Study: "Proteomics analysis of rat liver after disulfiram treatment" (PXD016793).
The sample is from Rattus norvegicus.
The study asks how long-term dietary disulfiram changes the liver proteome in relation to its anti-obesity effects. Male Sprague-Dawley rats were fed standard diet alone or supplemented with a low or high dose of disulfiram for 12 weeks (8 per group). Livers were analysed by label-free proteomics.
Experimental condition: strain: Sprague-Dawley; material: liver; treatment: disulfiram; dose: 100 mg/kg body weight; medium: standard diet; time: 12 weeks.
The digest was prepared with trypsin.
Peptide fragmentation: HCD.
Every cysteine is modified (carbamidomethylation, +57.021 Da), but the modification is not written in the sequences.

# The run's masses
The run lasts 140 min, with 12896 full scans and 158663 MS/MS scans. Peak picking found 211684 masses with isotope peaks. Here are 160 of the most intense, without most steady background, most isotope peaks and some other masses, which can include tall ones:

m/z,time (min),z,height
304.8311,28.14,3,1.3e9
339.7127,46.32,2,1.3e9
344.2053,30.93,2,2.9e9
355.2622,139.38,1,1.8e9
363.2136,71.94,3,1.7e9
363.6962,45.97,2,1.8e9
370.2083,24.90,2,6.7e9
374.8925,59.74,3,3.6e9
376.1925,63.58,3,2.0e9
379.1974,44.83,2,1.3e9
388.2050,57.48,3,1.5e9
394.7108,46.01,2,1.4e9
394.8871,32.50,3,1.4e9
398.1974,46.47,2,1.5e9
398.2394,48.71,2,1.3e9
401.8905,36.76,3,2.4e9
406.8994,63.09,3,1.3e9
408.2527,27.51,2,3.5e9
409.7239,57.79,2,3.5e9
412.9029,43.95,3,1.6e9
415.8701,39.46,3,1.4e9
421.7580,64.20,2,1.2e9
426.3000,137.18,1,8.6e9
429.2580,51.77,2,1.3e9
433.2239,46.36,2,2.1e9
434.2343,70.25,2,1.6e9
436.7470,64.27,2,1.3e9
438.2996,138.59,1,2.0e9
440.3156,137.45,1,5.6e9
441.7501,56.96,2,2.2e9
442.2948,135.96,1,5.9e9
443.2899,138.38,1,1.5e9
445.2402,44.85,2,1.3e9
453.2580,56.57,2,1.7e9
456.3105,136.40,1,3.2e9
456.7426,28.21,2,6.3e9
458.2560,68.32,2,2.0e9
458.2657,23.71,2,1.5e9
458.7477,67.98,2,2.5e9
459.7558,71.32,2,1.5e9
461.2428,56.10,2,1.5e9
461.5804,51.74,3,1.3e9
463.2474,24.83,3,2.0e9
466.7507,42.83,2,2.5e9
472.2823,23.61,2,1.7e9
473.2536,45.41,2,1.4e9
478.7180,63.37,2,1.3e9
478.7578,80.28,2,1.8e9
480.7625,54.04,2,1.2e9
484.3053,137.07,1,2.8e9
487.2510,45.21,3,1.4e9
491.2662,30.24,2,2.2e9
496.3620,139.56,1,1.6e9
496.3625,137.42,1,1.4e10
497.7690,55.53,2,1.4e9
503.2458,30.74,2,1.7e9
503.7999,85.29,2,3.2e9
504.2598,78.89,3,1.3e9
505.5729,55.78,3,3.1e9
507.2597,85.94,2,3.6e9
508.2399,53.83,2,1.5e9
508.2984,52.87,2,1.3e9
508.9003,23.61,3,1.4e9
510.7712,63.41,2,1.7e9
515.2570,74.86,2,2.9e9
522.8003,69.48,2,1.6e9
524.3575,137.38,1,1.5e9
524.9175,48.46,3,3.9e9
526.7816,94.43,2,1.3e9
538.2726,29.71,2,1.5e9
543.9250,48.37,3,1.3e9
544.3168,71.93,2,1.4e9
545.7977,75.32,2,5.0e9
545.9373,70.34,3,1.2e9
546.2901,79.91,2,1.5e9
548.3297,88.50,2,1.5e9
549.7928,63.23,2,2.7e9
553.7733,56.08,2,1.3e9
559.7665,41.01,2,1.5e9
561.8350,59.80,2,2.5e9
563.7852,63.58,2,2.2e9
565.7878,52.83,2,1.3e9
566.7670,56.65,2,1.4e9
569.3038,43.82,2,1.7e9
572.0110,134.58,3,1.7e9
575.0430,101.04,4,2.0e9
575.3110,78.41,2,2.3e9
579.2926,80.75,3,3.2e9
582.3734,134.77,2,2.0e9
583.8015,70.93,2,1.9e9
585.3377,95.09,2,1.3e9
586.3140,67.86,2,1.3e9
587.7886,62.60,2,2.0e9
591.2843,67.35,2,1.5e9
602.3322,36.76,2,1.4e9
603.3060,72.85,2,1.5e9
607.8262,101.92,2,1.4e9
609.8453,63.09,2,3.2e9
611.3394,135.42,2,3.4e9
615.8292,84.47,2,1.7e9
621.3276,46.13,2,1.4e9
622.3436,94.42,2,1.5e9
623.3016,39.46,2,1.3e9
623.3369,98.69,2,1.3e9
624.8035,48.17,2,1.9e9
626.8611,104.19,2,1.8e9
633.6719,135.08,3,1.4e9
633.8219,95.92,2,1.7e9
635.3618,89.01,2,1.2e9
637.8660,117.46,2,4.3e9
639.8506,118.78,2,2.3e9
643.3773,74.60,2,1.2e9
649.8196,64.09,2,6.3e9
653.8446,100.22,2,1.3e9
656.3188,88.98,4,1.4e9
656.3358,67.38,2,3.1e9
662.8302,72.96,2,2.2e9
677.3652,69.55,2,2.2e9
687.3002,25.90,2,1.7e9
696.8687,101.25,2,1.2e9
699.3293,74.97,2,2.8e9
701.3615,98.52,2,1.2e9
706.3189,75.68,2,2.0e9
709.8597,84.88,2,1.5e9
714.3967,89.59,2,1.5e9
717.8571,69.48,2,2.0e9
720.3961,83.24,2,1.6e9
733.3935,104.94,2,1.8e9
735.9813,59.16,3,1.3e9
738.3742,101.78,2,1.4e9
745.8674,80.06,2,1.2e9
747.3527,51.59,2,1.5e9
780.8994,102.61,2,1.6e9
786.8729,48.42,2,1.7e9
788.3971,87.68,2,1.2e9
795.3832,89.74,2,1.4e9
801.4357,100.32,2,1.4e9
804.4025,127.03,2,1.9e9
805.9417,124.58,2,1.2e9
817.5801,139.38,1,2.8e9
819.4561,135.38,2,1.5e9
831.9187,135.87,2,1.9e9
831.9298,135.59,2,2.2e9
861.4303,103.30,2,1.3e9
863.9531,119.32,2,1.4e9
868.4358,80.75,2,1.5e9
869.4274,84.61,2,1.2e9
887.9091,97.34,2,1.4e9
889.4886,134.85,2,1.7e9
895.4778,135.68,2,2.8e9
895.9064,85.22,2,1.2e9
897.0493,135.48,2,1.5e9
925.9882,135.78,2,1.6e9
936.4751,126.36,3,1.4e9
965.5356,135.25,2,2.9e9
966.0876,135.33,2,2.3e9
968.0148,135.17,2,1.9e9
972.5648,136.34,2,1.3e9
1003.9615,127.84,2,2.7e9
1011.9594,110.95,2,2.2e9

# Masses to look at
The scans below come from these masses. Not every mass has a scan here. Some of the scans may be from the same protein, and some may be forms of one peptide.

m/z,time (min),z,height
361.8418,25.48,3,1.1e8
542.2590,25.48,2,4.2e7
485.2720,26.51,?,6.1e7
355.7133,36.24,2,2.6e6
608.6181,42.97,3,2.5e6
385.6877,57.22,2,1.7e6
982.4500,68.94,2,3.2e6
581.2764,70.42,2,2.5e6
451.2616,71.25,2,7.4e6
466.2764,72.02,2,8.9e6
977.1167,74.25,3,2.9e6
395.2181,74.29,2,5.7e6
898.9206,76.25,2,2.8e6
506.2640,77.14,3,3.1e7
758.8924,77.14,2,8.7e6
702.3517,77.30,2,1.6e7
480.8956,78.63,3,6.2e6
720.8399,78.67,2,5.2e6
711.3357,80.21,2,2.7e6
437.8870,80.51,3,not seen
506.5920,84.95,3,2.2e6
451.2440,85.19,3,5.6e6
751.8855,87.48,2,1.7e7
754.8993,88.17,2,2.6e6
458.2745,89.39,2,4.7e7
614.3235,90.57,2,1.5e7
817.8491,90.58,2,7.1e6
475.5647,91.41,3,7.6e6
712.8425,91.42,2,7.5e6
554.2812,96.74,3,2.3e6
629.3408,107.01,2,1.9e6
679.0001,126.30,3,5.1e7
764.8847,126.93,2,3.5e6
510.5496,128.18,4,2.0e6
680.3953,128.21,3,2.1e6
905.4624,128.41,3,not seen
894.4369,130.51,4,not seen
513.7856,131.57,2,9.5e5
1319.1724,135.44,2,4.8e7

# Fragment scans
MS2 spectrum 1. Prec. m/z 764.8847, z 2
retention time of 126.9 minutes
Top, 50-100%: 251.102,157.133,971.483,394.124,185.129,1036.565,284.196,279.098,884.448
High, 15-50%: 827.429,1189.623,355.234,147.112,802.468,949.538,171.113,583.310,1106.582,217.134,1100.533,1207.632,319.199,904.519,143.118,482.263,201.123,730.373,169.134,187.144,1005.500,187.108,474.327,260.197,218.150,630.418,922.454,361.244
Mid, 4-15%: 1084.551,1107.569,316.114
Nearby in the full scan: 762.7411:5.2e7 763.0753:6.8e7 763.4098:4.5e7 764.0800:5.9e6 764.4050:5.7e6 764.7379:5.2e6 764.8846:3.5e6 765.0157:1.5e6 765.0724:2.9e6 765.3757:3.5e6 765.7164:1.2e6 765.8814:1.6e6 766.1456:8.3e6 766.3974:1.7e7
Candidate peptides:
1) DYDVSFGDGVLTIK (90%)
From: Frataxin, mitochondrial (Fxn, D3ZYW7)
Ions assigned:
ion	m/z
y1	147.112
a2	251.102
y2	260.197
b2	279.098
y3	361.244
b3	394.124
y4	474.327
y6	630.418
y8	802.468
y9	949.538
y10	1036.565

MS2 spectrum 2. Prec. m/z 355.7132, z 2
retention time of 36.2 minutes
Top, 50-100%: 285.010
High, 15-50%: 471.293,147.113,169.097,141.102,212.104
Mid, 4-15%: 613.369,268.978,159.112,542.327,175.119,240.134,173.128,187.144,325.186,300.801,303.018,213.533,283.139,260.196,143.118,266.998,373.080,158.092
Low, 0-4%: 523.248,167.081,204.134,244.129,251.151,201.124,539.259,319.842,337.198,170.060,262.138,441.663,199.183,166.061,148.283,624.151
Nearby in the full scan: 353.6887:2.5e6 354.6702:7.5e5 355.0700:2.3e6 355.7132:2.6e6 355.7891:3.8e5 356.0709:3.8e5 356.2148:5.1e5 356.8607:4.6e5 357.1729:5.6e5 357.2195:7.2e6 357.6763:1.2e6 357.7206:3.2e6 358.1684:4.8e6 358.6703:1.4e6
Candidate peptides:
1) PAAPNLK (95%)
From: Talin 1 (Tln1, G3V852)
Ions assigned:
ion	m/z
a2	141.102
y1	147.113
b2	169.097
b3	240.134
y2	260.196
internal APN	283.139
internal PNL	325.186
y4	471.293
y5	542.327
y6	613.369

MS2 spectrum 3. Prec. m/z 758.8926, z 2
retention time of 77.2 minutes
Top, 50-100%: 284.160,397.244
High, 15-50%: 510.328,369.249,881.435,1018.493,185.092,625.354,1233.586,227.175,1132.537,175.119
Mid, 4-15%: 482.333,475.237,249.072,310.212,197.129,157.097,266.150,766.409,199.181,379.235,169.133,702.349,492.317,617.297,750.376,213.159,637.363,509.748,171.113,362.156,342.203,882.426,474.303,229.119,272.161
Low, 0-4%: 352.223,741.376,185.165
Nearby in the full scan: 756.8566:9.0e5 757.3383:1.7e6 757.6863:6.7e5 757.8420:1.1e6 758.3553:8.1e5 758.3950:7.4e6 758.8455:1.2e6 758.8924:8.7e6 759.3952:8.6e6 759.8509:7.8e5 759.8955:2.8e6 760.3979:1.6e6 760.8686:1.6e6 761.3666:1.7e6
Candidate peptides:
1) IGITNHDEYSLVR (99%)
From: Talin 1 (Tln1, G3V852)
Ions assigned:
ion	m/z
b2	171.113
y1	175.119
internal GIT	272.161
y4	474.303
y8 2+	509.748
y10 2+	617.297
y5	637.363
y12 2+	702.349
p-NH3 2+	750.376
y6	766.409
y7	881.435
y8	1018.493
y9	1132.537
y10	1233.586

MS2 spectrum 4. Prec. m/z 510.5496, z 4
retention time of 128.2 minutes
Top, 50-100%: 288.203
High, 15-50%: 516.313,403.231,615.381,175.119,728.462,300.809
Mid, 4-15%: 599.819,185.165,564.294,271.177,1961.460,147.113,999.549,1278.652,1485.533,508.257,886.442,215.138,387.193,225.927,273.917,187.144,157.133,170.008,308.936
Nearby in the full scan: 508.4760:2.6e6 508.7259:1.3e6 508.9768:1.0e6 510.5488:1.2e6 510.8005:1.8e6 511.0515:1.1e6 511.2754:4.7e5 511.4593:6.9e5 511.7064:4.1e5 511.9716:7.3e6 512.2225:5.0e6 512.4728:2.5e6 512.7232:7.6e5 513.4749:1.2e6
Candidate peptides:
1) LGAEHLQHLQAILVLDLR (99%)
From: Leucine rich repeat containing 40 (Lrrc40, A0A8I6GL58)
Ions assigned:
ion	m/z
y1	175.119
y2-NH3	271.177
y2	288.203
y3	403.231
b5	508.257
y4	516.313
b10 2+	564.294
b11 2+	599.819
y5	615.381
y6	728.462
b8	886.442
b9	999.549

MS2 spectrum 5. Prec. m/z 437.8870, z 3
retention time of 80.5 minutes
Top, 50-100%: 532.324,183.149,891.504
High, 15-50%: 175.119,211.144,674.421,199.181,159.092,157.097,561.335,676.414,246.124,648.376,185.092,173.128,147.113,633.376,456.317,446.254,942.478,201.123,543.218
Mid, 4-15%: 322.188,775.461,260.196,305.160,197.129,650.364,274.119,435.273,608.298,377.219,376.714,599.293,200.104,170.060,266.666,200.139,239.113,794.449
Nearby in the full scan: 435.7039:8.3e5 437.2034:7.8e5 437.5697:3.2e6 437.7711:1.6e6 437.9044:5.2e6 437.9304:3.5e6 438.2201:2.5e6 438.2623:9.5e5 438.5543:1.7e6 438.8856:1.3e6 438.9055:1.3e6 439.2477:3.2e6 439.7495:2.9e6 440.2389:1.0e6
Candidate peptides: no peptide assigned

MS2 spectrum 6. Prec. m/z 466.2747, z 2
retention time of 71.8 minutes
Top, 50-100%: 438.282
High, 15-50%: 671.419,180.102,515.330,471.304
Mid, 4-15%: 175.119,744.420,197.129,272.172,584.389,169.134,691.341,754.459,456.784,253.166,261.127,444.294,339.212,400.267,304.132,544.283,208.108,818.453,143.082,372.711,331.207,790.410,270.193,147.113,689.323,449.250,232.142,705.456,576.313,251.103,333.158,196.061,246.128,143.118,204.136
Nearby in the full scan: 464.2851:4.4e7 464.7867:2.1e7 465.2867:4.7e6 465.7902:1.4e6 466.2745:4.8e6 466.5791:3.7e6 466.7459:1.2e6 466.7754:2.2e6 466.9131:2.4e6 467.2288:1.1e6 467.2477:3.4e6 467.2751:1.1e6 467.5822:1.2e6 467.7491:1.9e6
Candidate peptides:
1) IM[Oxidation]GVALVGR (99%)
From: Lymphatic vessel endothelial hyaluronan receptor 1 (Lyve1, A0ABK0LFD9)
Ions assigned:
ion	m/z
y1	175.119
b2-CH4SO	197.129
y2	232.142
b2	261.127
internal M[Oxidation]GV	304.132
y3	331.207
y4	444.294
y5	515.330
y7	671.419
y8-CH4SO	754.459
y8	818.453

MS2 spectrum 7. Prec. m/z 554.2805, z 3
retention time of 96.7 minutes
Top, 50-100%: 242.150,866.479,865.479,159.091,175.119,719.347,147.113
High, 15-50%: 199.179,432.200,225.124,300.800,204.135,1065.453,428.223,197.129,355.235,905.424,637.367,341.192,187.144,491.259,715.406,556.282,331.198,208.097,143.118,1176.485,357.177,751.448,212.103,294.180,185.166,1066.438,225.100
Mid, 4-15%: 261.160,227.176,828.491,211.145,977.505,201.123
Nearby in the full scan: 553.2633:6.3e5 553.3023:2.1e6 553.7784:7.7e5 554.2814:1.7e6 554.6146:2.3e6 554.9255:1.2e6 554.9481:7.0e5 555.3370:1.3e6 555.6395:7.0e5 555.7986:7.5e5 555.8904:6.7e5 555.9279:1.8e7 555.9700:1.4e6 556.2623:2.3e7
Candidate peptides:
1) IQLLQCWYQSHGK (99%)
From: Tumor necrosis factor receptor superfamily member 6 (Fas, Q63199)
Ions assigned:
ion	m/z
y1	147.113
imm(W)	159.091
internal LL-CO	199.179
y2	204.135
internal SH	225.100
b2-NH3	225.124
internal LL	227.176
b2	242.150
y3	341.192
b3	355.235
y4	428.223
y5	556.282
y6	719.347
y7	905.424
y8	1065.453
y9-NH3	1176.485

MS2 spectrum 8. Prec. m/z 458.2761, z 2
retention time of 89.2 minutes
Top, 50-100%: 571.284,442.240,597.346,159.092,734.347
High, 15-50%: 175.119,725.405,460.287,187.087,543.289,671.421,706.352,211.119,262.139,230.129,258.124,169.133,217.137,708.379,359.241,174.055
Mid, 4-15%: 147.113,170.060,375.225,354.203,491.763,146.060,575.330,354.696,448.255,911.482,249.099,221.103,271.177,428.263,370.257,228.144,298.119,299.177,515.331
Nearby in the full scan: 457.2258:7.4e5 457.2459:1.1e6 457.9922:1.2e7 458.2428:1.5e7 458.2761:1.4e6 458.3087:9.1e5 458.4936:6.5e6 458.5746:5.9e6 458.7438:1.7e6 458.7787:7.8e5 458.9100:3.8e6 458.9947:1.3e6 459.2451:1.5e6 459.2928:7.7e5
Relative to scan 6, the neutral mass is about 16.00 Da lighter. Shared peaks include that scan's y1, y5 and y7.
Candidate peptides:
1) IMGVALVGR (70%)
From: Lymphatic vessel endothelial hyaluronan receptor 1 (Lyve1, A0ABK0LFD9), if the peptide is right
Ions assigned:
ion	m/z
y1	175.119
a2	217.137
y5	515.331
y7	671.421
Probable second peptide in the scan: ARVDEYLAWQHTALR/4 at m/z 457.99, with b2 228.144, y3 359.241, b4 442.240, y4 460.287, b5 571.284, y5 597.346, y6 725.405, b6 734.347, y7 911.482

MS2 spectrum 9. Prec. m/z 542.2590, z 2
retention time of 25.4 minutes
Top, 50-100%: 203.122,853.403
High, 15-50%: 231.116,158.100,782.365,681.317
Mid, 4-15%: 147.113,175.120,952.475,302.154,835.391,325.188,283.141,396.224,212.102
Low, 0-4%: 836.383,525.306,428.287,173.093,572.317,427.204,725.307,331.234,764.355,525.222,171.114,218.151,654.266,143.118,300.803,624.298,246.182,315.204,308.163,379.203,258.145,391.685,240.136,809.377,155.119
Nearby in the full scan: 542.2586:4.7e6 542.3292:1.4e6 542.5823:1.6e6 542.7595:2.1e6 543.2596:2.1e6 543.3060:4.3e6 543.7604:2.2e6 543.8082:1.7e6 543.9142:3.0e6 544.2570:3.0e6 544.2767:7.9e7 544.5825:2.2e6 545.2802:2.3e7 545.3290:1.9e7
Candidate peptides:
1) MVKNSEEPK and a sodium ion in place of a proton (+21.982 Da), position not fixed by the fragments (90%)
From: Lymphatic vessel endothelial hyaluronan receptor 1 (Lyve1, A0ABK0LFD9)
Ions assigned:
ion	m/z
y1	147.113
a2	203.122
b2	231.116
y7 2+	427.204
y6	725.307
y7-H2O	835.391
y7-NH3	836.383
y7	853.403
y8	952.475

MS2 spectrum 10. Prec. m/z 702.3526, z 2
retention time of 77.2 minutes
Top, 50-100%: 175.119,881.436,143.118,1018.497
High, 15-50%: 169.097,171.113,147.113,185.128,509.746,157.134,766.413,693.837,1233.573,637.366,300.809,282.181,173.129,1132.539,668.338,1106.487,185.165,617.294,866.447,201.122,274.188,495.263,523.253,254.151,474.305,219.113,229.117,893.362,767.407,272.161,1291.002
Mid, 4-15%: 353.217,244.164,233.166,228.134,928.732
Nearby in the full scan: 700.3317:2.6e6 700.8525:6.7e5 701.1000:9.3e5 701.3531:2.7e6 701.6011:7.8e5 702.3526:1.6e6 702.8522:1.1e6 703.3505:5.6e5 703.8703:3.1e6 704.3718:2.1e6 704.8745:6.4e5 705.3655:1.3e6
Compared with scan 3, the neutral mass is about 113.08 Da lighter. Recurring here: scan 3's y5, y6, y7, y8, y8 2+, y9, y10 and y10 2+.
Candidate peptides:
1) GITNHDEYSLVR (99%)
From: Talin 1 (Tln1, G3V852)
Ions assigned:
ion	m/z
a2	143.118
b2	171.113
internal SL-CO	173.129
y1	175.119
internal SL	201.122
a3	244.164
b3-H2O	254.151
b3	272.161
y2	274.188
y4	474.305
a5	495.263
y8 2+	509.746
b5	523.253
y10 2+	617.294
y5	637.366
p-NH3 2+	693.837
y6	766.413
y7	881.436
y8	1018.497
y9	1132.539
y10	1233.573

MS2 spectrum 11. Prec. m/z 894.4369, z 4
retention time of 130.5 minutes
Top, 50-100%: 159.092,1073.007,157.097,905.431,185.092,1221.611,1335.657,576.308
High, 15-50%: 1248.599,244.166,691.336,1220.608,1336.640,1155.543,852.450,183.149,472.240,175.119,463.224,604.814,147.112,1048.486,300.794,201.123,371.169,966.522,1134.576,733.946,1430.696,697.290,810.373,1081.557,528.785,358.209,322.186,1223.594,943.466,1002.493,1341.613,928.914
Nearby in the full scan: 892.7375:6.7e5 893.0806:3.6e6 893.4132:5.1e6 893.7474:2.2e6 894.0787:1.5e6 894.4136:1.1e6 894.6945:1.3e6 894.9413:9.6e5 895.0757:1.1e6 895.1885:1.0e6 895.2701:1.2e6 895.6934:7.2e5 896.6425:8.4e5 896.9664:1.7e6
Candidate peptides:
1) ALHLQHNELTCIPEGFEHLSSLEDLDLSSNR (90%)
From: Leucine rich repeat containing 40 (Lrrc40, A0A8I6GL58)
Ions assigned:
ion	m/z
y1	175.119
b3	322.186
y4	463.224
b8 2+	472.240
b9 2+	528.785
y5	576.308
y6	691.336
internal PEGFEH	697.290
b8	943.466
y9	1048.486
y19 2+	1073.007
b20-NH3 2+	1155.543
y11	1248.599

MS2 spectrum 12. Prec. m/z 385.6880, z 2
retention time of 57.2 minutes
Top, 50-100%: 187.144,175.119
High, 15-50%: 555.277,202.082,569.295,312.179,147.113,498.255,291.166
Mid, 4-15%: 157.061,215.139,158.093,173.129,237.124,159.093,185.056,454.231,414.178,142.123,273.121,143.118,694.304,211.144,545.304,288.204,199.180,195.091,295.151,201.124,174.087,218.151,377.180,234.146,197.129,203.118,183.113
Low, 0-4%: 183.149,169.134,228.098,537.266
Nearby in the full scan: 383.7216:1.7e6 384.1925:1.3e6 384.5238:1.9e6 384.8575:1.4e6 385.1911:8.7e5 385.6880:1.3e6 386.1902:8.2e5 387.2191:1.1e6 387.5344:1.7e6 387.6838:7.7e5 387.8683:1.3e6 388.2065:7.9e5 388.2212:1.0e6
Candidate peptides:
1) NSAYTSK (85%)
From: Plasma membrane calcium-transporting ATPase 4 (Atp2b4, Q64542)
Ions assigned:
ion	m/z
y1	147.113
a2	174.087
b2-NH3	185.056
b2	202.082
y2	234.146
b3	273.121
p-NH3 2+	377.180
y4	498.255
y5	569.295

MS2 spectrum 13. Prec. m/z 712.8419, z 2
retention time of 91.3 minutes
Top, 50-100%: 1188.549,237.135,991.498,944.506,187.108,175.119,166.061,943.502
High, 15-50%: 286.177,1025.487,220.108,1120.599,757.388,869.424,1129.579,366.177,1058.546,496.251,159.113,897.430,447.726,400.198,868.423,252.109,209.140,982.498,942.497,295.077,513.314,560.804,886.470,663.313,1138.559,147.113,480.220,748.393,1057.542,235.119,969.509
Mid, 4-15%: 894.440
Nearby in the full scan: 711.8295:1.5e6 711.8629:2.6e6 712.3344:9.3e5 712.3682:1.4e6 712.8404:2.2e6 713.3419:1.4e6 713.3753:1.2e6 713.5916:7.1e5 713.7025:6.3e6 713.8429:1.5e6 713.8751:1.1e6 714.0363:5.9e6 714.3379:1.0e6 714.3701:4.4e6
Candidate peptides:
1) VHYQWYLMER (99%)
From: NADH dehydrogenase [ubiquinone] 1 alpha subcomplex subunit 1 (Ndufa1_predicted, A6JMH9)
Ions assigned:
ion	m/z
y1	175.119
a2	209.140
b2	237.135
b3	400.198
y9 2+	663.313
y6	897.430
y7	1025.487
y8	1188.549

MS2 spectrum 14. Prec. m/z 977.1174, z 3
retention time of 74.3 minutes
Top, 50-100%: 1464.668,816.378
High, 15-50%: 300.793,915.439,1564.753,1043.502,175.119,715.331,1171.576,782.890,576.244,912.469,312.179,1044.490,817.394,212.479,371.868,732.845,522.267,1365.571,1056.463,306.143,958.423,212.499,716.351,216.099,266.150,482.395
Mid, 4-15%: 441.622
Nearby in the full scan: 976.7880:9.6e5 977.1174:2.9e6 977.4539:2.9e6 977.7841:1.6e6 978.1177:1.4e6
Candidate peptides:
1) SGASGPENFQVGSM[Oxidation]PPAQQQVTSGQMHR (90%)
From: Talin 1 (Tln1, G3V852)
Ions assigned:
ion	m/z
y1	175.119
b3	216.099
internal PPA	266.150
y5-NH3 2+	306.143
y2	312.179
y9 2+	522.267
y6	715.331
y14 2+	782.890
y7	816.378
y8	915.439
y9	1043.502
b11-H2O	1056.463
y10	1171.576
b14	1365.571
y14	1564.753

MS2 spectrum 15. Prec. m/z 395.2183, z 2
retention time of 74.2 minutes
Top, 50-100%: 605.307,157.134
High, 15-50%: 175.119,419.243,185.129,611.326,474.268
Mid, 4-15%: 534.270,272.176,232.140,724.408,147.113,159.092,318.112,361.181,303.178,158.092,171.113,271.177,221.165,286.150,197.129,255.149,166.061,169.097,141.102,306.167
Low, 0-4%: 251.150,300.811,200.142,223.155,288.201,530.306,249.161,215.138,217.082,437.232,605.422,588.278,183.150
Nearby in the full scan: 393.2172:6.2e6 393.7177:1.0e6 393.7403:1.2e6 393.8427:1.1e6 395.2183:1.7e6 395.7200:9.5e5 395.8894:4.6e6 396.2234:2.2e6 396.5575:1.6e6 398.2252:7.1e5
Candidate peptides:
1) AIADMLR (85%)
From: Talin 1 (Tln1, G3V852)
Ions assigned:
ion	m/z
a2	157.134
y1-NH3	158.092
y1	175.119
b2	185.129
y2-NH3	271.177
y2	288.201
internal ADM	318.112
y3	419.243
y4	534.270
y5-NH3	588.278
y5	605.307
Probable second peptide in the scan: FKWIHIEGR/3 at m/z 395.89, with y2 232.140, y3 361.181, y4 474.268, y5 611.326, y6 724.408

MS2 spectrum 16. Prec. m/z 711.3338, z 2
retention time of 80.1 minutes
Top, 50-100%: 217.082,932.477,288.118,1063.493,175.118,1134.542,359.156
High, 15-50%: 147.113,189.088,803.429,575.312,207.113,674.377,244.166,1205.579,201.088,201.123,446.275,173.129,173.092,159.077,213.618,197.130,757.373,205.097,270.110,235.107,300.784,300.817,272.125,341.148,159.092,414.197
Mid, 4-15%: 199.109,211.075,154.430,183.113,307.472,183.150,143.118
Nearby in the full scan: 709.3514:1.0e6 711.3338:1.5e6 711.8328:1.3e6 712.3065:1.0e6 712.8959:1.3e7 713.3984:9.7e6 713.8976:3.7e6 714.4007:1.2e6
Candidate peptides:
1) SEAAMEEVEATVR (99%)
From: HscB mitochondrial iron-sulfur cluster co-chaperone (Hscb, A0A8I6A2K9)
Ions assigned:
ion	m/z
internal AT	173.092
internal TV-CO	173.129
y1	175.118
internal TV-H2O	183.113
a2	189.088
internal EA	201.088
internal TV	201.123
b2	217.082
b3-H2O	270.110
internal EAA	272.125
b3	288.118
b4-H2O	341.148
b4	359.156
y4	446.275
y5	575.312
y6	674.377
y7	803.429
y8	932.477
y9	1063.493
y10	1134.542
y11	1205.579

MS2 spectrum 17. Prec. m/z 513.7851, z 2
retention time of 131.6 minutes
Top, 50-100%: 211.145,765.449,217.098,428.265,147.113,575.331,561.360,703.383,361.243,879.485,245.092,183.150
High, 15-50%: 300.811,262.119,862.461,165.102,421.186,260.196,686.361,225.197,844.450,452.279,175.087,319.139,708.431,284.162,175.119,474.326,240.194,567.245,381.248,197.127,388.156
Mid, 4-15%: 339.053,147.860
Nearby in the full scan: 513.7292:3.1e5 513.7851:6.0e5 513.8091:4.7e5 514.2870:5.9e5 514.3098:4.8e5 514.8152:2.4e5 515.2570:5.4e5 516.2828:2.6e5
Candidate peptides:
1) FNGFSITLK (99%)
From: Solute carrier family 25 member 3 (Slc25a3, P16036)
Ions assigned:
ion	m/z
y1	147.113
b2-NH3	245.092
y2	260.196
b2	262.119
b3	319.139
y3	361.243
y4	474.326
y5	561.360
y6	708.431
y7	765.449
y8	879.485

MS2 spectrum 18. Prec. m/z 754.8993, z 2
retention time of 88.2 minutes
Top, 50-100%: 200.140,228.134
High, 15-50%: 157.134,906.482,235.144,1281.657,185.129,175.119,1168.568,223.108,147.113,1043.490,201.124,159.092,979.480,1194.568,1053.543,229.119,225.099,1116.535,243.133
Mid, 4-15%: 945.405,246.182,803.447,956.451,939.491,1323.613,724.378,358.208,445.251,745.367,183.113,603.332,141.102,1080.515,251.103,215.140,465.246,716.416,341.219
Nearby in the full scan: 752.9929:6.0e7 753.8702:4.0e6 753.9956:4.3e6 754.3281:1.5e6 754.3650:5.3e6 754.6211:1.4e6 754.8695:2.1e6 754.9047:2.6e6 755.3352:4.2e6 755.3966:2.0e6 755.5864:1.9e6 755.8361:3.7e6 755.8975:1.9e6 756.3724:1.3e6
Candidate peptides:
1) NILDFPQHVSPNK (99%)
From: Thimet oligopeptidase (Thop1, P24155)
Ions assigned:
ion	m/z
y1	147.113
a2	200.140
b2	228.134
b3	341.219
y3	358.208
y8	906.482
y9	1053.543
y10	1168.568
y11	1281.657

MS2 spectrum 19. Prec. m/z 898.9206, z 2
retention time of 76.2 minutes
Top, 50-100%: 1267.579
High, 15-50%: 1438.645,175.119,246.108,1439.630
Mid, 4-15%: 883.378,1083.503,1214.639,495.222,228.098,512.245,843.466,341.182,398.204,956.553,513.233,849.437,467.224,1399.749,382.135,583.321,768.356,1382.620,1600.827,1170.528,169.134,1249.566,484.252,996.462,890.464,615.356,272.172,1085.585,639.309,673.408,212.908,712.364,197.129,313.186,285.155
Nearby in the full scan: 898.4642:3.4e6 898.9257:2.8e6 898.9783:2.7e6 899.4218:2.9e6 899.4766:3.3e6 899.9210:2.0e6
Candidate peptides:
1) SGTLGNPSSLDETAYER (99%)
From: Frataxin, mitochondrial (Fxn, D3ZYW7)
Ions assigned:
ion	m/z
y1	175.119
b3-H2O	228.098
b3	246.108
internal LGN	285.155
b4-H2O	341.182
b5-H2O	398.204
y3	467.224
b6-H2O	512.245
b6-NH3	513.233
y5	639.309
y6	768.356
y7	883.378
y8	996.462
y9	1083.503
y10	1170.528
y11-H2O	1249.566
y11	1267.579
y13	1438.645

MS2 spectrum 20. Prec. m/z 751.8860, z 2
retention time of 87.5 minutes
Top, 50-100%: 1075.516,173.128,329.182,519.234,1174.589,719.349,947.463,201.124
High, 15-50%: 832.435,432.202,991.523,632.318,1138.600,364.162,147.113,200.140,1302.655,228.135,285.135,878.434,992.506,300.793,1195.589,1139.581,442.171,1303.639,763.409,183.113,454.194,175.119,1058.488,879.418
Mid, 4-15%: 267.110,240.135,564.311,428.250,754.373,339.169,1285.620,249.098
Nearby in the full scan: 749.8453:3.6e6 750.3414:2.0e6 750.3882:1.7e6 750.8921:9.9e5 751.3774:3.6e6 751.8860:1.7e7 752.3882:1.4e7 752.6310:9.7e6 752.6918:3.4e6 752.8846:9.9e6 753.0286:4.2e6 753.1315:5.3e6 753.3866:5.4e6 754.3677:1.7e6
Candidate peptides:
1) TVQVQDLSISPCR (99%)
From: Lymphatic vessel endothelial hyaluronan receptor 1 (Lyve1, A0ABK0LFD9)
Ions assigned:
ion	m/z
a2	173.128
y1	175.119
b2-H2O	183.113
internal VQ-CO	200.140
b2	201.124
internal VQ	228.135
b3	329.182
b4	428.250
y3	432.202
y4	519.234
y5	632.318
y6	719.349
y7	832.435
y8	947.463
y9-NH3	1058.488
y9	1075.516
y10	1174.589
y11-NH3	1285.620
y11	1302.655

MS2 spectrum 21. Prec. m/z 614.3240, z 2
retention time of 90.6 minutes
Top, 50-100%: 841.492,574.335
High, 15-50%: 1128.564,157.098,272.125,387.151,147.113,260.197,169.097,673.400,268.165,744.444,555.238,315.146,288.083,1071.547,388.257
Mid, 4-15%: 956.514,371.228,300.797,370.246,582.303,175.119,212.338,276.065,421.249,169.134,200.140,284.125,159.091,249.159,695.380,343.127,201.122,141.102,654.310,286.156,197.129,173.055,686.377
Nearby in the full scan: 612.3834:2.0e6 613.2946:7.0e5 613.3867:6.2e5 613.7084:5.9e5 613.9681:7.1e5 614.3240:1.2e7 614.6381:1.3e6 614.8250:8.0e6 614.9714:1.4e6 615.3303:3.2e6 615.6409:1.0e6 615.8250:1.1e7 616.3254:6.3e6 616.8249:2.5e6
Candidate peptides:
1) VGDDPAVWQLK (99%)
From: Talin 1 (Tln1, G3V852)
Ions assigned:
ion	m/z
internal PA-CO	141.102
y1	147.113
b2	157.098
imm(W)	159.091
internal PA	169.097
internal GD	173.055
y2	260.197
internal PAV	268.165
b3	272.125
internal DPA	284.125
internal VW	286.156
internal GDD	288.083
internal WQ	315.146
y3-H2O	370.246
y3-NH3	371.228
b4	387.151
y3	388.257
y7 2+	421.249
b6	555.238
y4	574.335
internal PAVWQ	582.303
b7	654.310
y5	673.400
y6	744.444
y7	841.492
y8	956.514
y9	1071.547
y10	1128.564

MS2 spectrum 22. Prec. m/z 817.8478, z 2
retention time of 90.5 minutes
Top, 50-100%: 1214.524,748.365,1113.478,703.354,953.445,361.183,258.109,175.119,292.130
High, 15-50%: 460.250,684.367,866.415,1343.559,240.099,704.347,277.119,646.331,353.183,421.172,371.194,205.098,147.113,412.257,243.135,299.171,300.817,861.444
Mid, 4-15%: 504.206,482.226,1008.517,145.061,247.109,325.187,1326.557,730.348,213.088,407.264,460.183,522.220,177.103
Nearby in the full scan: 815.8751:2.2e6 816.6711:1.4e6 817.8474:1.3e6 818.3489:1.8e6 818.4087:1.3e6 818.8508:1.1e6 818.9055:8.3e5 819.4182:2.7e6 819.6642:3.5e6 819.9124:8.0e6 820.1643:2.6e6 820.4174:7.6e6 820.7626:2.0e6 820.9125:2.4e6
Candidate peptides:
1) SGFETCSYGWVGER (99%)
From: Lymphatic vessel endothelial hyaluronan receptor 1 (Lyve1, A0ABK0LFD9)
Ions assigned:
ion	m/z
b2	145.061
y1	175.119
internal GF-CO	177.103
internal GF	205.098
internal FE	277.119
b3	292.130
y3	361.183
b4	421.172
y4	460.250
b5-H2O	504.206
b5	522.220
y5	646.331
y6	703.354
y7	866.415
y8	953.445
y9	1113.478
y10	1214.524
y11	1343.559
Probable second peptide in the scan: EQIEQFIPQM[Oxidation]TAGK/2 at m/z 818.41, with y1 147.113, b2 258.109, b3 371.194, y7 748.365, y8 861.444, y9 1008.517

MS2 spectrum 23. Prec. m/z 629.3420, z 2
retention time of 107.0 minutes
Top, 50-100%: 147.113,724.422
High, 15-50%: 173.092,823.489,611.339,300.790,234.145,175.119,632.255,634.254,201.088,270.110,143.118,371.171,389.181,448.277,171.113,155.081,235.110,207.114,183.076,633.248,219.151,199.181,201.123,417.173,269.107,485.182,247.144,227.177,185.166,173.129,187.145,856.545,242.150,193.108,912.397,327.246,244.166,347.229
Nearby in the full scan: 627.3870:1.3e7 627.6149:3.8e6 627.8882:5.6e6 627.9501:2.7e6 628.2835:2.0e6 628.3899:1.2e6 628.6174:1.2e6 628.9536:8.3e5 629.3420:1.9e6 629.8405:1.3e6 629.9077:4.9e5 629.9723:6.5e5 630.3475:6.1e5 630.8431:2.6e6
Candidate peptides:
1) EASFVLYTISK (99%)
From: Ribosomal protein S6 kinase alpha-1 (Rps6ka1, Q63531)
Ions assigned:
ion	m/z
y1	147.113
a2	173.092
internal IS-CO	173.129
b2-H2O	183.076
b2	201.088
internal IS	201.123
internal SF-CO	207.114
internal FV-CO	219.151
y2	234.145
internal SF	235.110
internal FV	247.144
b3-H2O	270.110
y3	347.229
b4-H2O	417.173
y4	448.277
y5	611.339
y6	724.422
y7	823.489

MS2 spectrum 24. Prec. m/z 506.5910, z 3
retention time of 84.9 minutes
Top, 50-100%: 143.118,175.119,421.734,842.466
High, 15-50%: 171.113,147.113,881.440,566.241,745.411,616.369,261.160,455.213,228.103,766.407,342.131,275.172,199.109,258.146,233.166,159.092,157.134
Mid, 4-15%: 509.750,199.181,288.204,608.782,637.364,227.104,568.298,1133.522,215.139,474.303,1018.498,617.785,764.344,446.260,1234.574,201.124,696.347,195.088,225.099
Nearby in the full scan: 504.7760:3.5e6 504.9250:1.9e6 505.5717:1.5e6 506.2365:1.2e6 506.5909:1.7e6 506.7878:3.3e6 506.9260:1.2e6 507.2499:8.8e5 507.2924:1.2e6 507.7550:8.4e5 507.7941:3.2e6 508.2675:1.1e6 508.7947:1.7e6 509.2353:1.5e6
Against scan 3, the neutral mass is about 0.98 Da heavier. Recurring here: that scan's b2, y1, y4, y5, y6, y7, y8 and y8 2+. Shifted by that mass, divided by the ion's charge: scan 3's y9 to 1133.522, y10 to 1234.574, y10 2+ to 617.785.
Candidate peptides:
1) IGITN[Deamidated]HDEYSLVR (99%)
From: Talin 1 (Tln1, G3V852)
Ions assigned:
ion	m/z
a2	143.118
b2	171.113
y1	175.119
internal SL	201.124
internal IT	215.139
y4	474.303
y8 2+	509.750
b10 2+	566.241
y10-H2O 2+	608.782
y10 2+	617.785
y5	637.364
y6	766.407
y7	881.440
y8	1018.498
y9	1133.522
y10	1234.574

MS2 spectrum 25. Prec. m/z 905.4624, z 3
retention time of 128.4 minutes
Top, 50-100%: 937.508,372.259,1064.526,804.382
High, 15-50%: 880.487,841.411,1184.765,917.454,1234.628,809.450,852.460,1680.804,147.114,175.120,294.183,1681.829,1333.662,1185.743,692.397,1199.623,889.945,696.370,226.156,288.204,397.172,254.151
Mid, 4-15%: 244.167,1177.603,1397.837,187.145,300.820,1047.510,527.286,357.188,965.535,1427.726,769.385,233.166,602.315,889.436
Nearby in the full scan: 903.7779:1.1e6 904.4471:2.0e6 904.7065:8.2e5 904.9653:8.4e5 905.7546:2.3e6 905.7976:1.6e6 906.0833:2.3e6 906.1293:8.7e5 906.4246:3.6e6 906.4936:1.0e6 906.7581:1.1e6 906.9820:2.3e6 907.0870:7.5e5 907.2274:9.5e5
Candidate peptides:
1) ERIPEALAGPPSDFGLFLSDDDPKK (99%)
From: Talin 1 (Tln1, G3V852)
Ions assigned:
ion	m/z
y1	147.114
internal PK	226.156
y3	372.259
internal PPSD	397.172
y5	602.315
b6	696.370
b15 2+	769.385
y7	804.382
b7	809.450
b8	880.487
y16 2+	889.436
y16 2+ isotope	889.945
y8	917.454
b9	937.508
y9-NH3	1047.510
y9	1064.526
y10	1177.603
y11	1234.628
b13	1333.662
y15	1680.804

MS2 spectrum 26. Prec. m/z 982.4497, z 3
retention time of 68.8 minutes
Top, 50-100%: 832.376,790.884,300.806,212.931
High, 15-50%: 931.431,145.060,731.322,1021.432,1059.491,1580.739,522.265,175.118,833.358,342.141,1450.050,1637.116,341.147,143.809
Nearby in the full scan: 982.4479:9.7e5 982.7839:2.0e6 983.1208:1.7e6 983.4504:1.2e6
Candidate peptides:
1) SGASGPENFQVGSM[Oxidation]PPAQQQVTSGQM[Oxidation]HR (35%)
From: Talin 1 (Tln1, G3V852), if the peptide is right
Ions assigned:
ion	m/z
b2	145.060
y1	175.118
internal PEN	341.147
b5-H2O	342.141
internal PPAQQ	522.265
y6	731.322
y14 2+	790.884
y7	832.376
y8	931.431
y9	1059.491
y14	1580.739

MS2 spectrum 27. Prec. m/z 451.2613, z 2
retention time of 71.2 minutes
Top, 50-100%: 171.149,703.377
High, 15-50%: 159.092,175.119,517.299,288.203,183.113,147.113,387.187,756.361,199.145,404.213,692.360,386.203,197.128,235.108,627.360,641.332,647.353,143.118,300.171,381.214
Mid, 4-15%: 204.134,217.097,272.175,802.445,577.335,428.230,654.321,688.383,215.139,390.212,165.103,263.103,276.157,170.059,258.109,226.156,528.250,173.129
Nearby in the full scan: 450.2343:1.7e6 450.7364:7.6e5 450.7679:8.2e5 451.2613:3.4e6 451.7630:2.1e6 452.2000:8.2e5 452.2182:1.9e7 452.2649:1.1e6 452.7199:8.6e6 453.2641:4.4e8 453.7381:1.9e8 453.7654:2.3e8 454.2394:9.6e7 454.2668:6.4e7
Candidate peptides:
1) VVWLQEK (99%)
From: Thimet oligopeptidase (Thop1, P24155)
Ions assigned:
ion	m/z
y1	147.113
imm(W)	159.092
a2	171.149
b2	199.145
internal QE	258.109
internal WL-CO	272.175
y2	276.157
internal WL	300.171
y3-H2O	386.203
y3-NH3	387.187
y3	404.213
internal WLQ	428.230
y4	517.299
y5	703.377
y6	802.445

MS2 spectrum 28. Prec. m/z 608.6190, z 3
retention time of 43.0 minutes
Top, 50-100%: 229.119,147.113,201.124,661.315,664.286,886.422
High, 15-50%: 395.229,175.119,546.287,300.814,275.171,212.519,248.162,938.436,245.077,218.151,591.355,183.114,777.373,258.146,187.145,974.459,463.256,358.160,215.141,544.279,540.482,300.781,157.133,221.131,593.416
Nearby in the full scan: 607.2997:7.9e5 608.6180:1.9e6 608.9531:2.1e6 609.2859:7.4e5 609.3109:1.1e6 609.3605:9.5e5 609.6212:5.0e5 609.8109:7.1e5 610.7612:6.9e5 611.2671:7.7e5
Candidate peptides:
1) IDEIEHNSPQDAAEQK (90%)
From: Tumor necrosis factor receptor superfamily member 6 (Fas, Q63199)
Ions assigned:
ion	m/z
y1	147.113
a2	201.124
b2	229.119
internal DE	245.077
y2-NH3	258.146
y2	275.171
b3	358.160
y5	546.287
y6	661.315
y8	886.422

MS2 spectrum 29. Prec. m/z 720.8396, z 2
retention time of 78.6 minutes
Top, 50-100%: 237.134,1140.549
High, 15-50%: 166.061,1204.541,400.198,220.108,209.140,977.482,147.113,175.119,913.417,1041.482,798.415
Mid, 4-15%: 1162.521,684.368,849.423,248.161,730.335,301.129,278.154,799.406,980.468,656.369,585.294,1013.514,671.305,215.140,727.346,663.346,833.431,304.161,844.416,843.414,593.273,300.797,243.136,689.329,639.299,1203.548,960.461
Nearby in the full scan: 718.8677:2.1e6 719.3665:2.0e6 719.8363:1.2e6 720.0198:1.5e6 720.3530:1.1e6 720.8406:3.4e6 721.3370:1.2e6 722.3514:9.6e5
Against scan 13, this peptide measures about 16.00 Da heavier. Recurring here: that scan's b2, b3 and y1. Moved by the same mass, divided by the ion's charge: that scan's y6 to 913.417, y7 to 1041.482, y8 to 1204.541, y9 2+ to 671.305.
Candidate peptides:
1) VHYQWYLM[Oxidation]ER (99%)
From: NADH dehydrogenase [ubiquinone] 1 alpha subcomplex subunit 1 (Ndufa1_predicted, A6JMH9)
Ions assigned:
ion	m/z
y1	175.119
a2	209.140
b2	237.134
y2	304.161
b3	400.198
y5-CH4SO	663.346
y9 2+	671.305
y5	727.346
y6-CH4SO	849.423
y6	913.417
y7-CH4SO	977.482
y7	1041.482
y8-CH4SO	1140.549
y8	1204.541
Probable second peptide in the scan: ERVEAVNM[Oxidation]AEGIIHDTETK/3 at m/z 720.02, with y1 147.113, y2 248.161, y5 593.273, b6 684.368, y6 730.335, b7 798.415, y7 843.414

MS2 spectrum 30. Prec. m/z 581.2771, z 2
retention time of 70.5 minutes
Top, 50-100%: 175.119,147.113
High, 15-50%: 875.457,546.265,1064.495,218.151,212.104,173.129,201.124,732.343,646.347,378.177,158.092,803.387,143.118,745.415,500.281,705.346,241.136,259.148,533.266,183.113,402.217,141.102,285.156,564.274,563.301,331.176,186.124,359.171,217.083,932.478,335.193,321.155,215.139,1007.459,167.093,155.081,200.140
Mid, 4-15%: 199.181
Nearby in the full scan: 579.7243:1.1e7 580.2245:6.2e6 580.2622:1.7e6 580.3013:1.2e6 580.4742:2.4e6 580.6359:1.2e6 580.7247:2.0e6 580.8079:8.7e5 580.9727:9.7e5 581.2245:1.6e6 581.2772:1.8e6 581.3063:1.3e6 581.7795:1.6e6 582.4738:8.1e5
Candidate peptides:
1) PGGFAWGEGQR (99%)
From: Derlin (rCG_34415, A6HGB8)
Ions assigned:
ion	m/z
b2	155.081
y1-NH3	158.092
y1	175.119
b3	212.104
a4	331.176
b4	359.171
y5	546.265
y6	732.343
y7	803.387
y9	1007.459
y10	1064.495

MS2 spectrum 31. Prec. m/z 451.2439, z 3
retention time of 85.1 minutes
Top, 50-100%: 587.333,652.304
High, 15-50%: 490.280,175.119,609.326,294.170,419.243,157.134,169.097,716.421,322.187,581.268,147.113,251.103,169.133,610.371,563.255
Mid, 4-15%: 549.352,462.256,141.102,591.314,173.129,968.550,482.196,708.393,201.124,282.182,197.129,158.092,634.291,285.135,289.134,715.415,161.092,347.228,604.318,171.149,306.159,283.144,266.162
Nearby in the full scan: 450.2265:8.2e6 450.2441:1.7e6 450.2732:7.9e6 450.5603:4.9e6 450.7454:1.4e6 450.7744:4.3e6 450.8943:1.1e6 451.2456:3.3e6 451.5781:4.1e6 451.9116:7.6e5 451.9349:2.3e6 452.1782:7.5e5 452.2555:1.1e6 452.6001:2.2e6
Candidate peptides:
1) AEHGSVALPAIMR (99%)
From: Talin 1 (Tln1, G3V852)
Ions assigned:
ion	m/z
internal PA-CO	141.102
y1-NH3	158.092
internal PA	169.097
y1	175.119
internal ALP	282.182
y2-NH3	289.134
y5 2+	294.170
y2	306.159
y3	419.243
b5	482.196
y4	490.280
b6-H2O	563.255
b6	581.268
y5	587.333
b7-H2O	634.291
b7	652.304

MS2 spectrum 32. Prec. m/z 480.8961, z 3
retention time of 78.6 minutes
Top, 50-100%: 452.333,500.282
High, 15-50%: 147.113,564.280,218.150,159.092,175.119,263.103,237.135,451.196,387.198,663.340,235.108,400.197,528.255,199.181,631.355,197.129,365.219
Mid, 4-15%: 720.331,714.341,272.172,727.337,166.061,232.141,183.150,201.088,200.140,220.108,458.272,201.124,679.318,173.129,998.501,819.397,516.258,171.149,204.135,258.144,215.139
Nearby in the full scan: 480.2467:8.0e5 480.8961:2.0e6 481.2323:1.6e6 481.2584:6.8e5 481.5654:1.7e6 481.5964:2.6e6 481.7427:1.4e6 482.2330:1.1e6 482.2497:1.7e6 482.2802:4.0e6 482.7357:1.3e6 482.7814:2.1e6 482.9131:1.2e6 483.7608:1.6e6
The same neutral mass as scan 29, at another charge and at about the same time. Shared peaks include scan 29's b2, b3, y1 and y5.
Candidate peptides:
1) VHYQWYLM[Oxidation]ER (99%)
From: NADH dehydrogenase [ubiquinone] 1 alpha subcomplex subunit 1 (Ndufa1_predicted, A6JMH9)
Ions assigned:
ion	m/z
imm(W)	159.092
y1	175.119
b2	237.135
y3-CH4SO	387.198
b3	400.197
y3	451.196
y4-CH4SO	500.282
b4	528.255
y4	564.280
y5-CH4SO	663.340
b5	714.341
y5	727.337

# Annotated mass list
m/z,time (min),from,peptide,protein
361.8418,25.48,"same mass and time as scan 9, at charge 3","MVKNSEEPK and a sodium ion in place of a proton (+21.982 Da), position not fixed by the fragments",Lyve1
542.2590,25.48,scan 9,"MVKNSEEPK, carrying a sodium ion in place of a proton (+21.982 Da) at an undetermined site",Lyve1
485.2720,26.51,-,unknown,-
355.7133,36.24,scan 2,PAAPNLK,Tln1
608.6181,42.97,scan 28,IDEIEHNSPQDAAEQK,Fas
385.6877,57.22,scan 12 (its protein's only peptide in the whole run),NSAYTSK,Atp2b4 (rests on one peptide)
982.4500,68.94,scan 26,SGASGPENFQVGSM[Oxidation]PPAQQQVTSGQM[Oxidation]HR (only a guess),"Tln1, if the peptide is right"
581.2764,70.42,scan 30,PGGFAWGEGQR,Derlin (A6HGB8)
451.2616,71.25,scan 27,VVWLQEK,Thop1
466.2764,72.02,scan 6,IM[Oxidation]GVALVGR,Lyve1
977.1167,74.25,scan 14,SGASGPENFQVGSM[Oxidation]PPAQQQVTSGQMHR,Tln1
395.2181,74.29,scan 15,AIADMLR,Tln1
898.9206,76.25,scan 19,SGTLGNPSSLDETAYER,Fxn
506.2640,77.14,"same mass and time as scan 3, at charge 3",IGITNHDEYSLVR,Tln1
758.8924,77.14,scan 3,IGITNHDEYSLVR,Tln1
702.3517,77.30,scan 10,GITNHDEYSLVR,Tln1
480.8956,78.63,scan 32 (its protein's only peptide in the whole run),VHYQWYLM[Oxidation]ER,NADH dehydrogenase [ubiquinone] 1 alpha subcomplex subunit 1 (A6JMH9) (rests on one peptide)
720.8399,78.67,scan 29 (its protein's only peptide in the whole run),VHYQWYLM[Oxidation]ER,NADH dehydrogenase [ubiquinone] 1 alpha subcomplex subunit 1 (A6JMH9) (rests on one peptide)
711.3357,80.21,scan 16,SEAAMEEVEATVR,Hscb
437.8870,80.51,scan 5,unknown,-
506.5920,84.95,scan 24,IGITN[Deamidated]HDEYSLVR,Tln1
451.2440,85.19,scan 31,AEHGSVALPAIMR,Tln1
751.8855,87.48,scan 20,TVQVQDLSISPCR,Lyve1
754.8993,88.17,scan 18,NILDFPQHVSPNK,Thop1
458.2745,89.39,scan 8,IMGVALVGR (uncertain),"Lyve1, if the peptide is right"
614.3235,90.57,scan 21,VGDDPAVWQLK,Tln1
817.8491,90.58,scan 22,SGFETCSYGWVGER,Lyve1
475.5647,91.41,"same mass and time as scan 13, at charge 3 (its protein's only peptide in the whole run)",VHYQWYLMER,NADH dehydrogenase [ubiquinone] 1 alpha subcomplex subunit 1 (A6JMH9) (rests on one peptide)
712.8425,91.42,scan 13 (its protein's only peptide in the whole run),VHYQWYLMER,NADH dehydrogenase [ubiquinone] 1 alpha subcomplex subunit 1 (A6JMH9) (rests on one peptide)
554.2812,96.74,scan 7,IQLLQCWYQSHGK,Fas
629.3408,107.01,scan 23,EASFVLYTISK,Rps6ka1
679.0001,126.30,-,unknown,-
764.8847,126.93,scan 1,DYDVSFGDGVLTIK,Fxn
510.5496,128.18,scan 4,LGAEHLQHLQAILVLDLR,Lrrc40
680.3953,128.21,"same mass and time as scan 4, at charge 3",LGAEHLQHLQAILVLDLR,Lrrc40
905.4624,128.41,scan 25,ERIPEALAGPPSDFGLFLSDDDPKK,Tln1
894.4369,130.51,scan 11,ALHLQHNELTCIPEGFEHLSSLEDLDLSSNR,Lrrc40
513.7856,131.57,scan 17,FNGFSITLK,Slc25a3
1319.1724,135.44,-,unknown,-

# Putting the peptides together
- Scans 1 and 19: 2 peptides of Frataxin, mitochondrial (Fxn, D3ZYW7). These scans cover residues 79-95 and 120-133 of its 208 residues.
- Scans 2, 3, 10, 14, 15, 21, 24, 25 and 31: 8 peptides of Talin 1 (Tln1, G3V852). These scans cover residues 34-58, 119-131, 491-531, 1375-1381, 2154-2164 and 2260-2266 of its 2590 residues. Scan 26 may belong here too.
- Scans 4 and 11: 2 peptides of Leucine rich repeat containing 40 (Lrrc40, A0A8I6GL58). These scans cover residues 155-185 and 280-297 of its 602 residues.
- Scans 6, 9, 20 and 22: 4 peptides of Lymphatic vessel endothelial hyaluronan receptor 1 (Lyve1, A0ABK0LFD9). These scans cover residues 53-74, 108-121 and 321-329 of its 343 residues. Scan 8 may belong here too.
- Scans 7 and 28: 2 peptides of Tumor necrosis factor receptor superfamily member 6 (Fas, Q63199). These scans cover residues 248-276 of its 324 residues.
- Scans 18 and 27: 2 peptides of Thimet oligopeptidase (Thop1, P24155). These scans cover residues 80-92 and 122-128 of its 687 residues.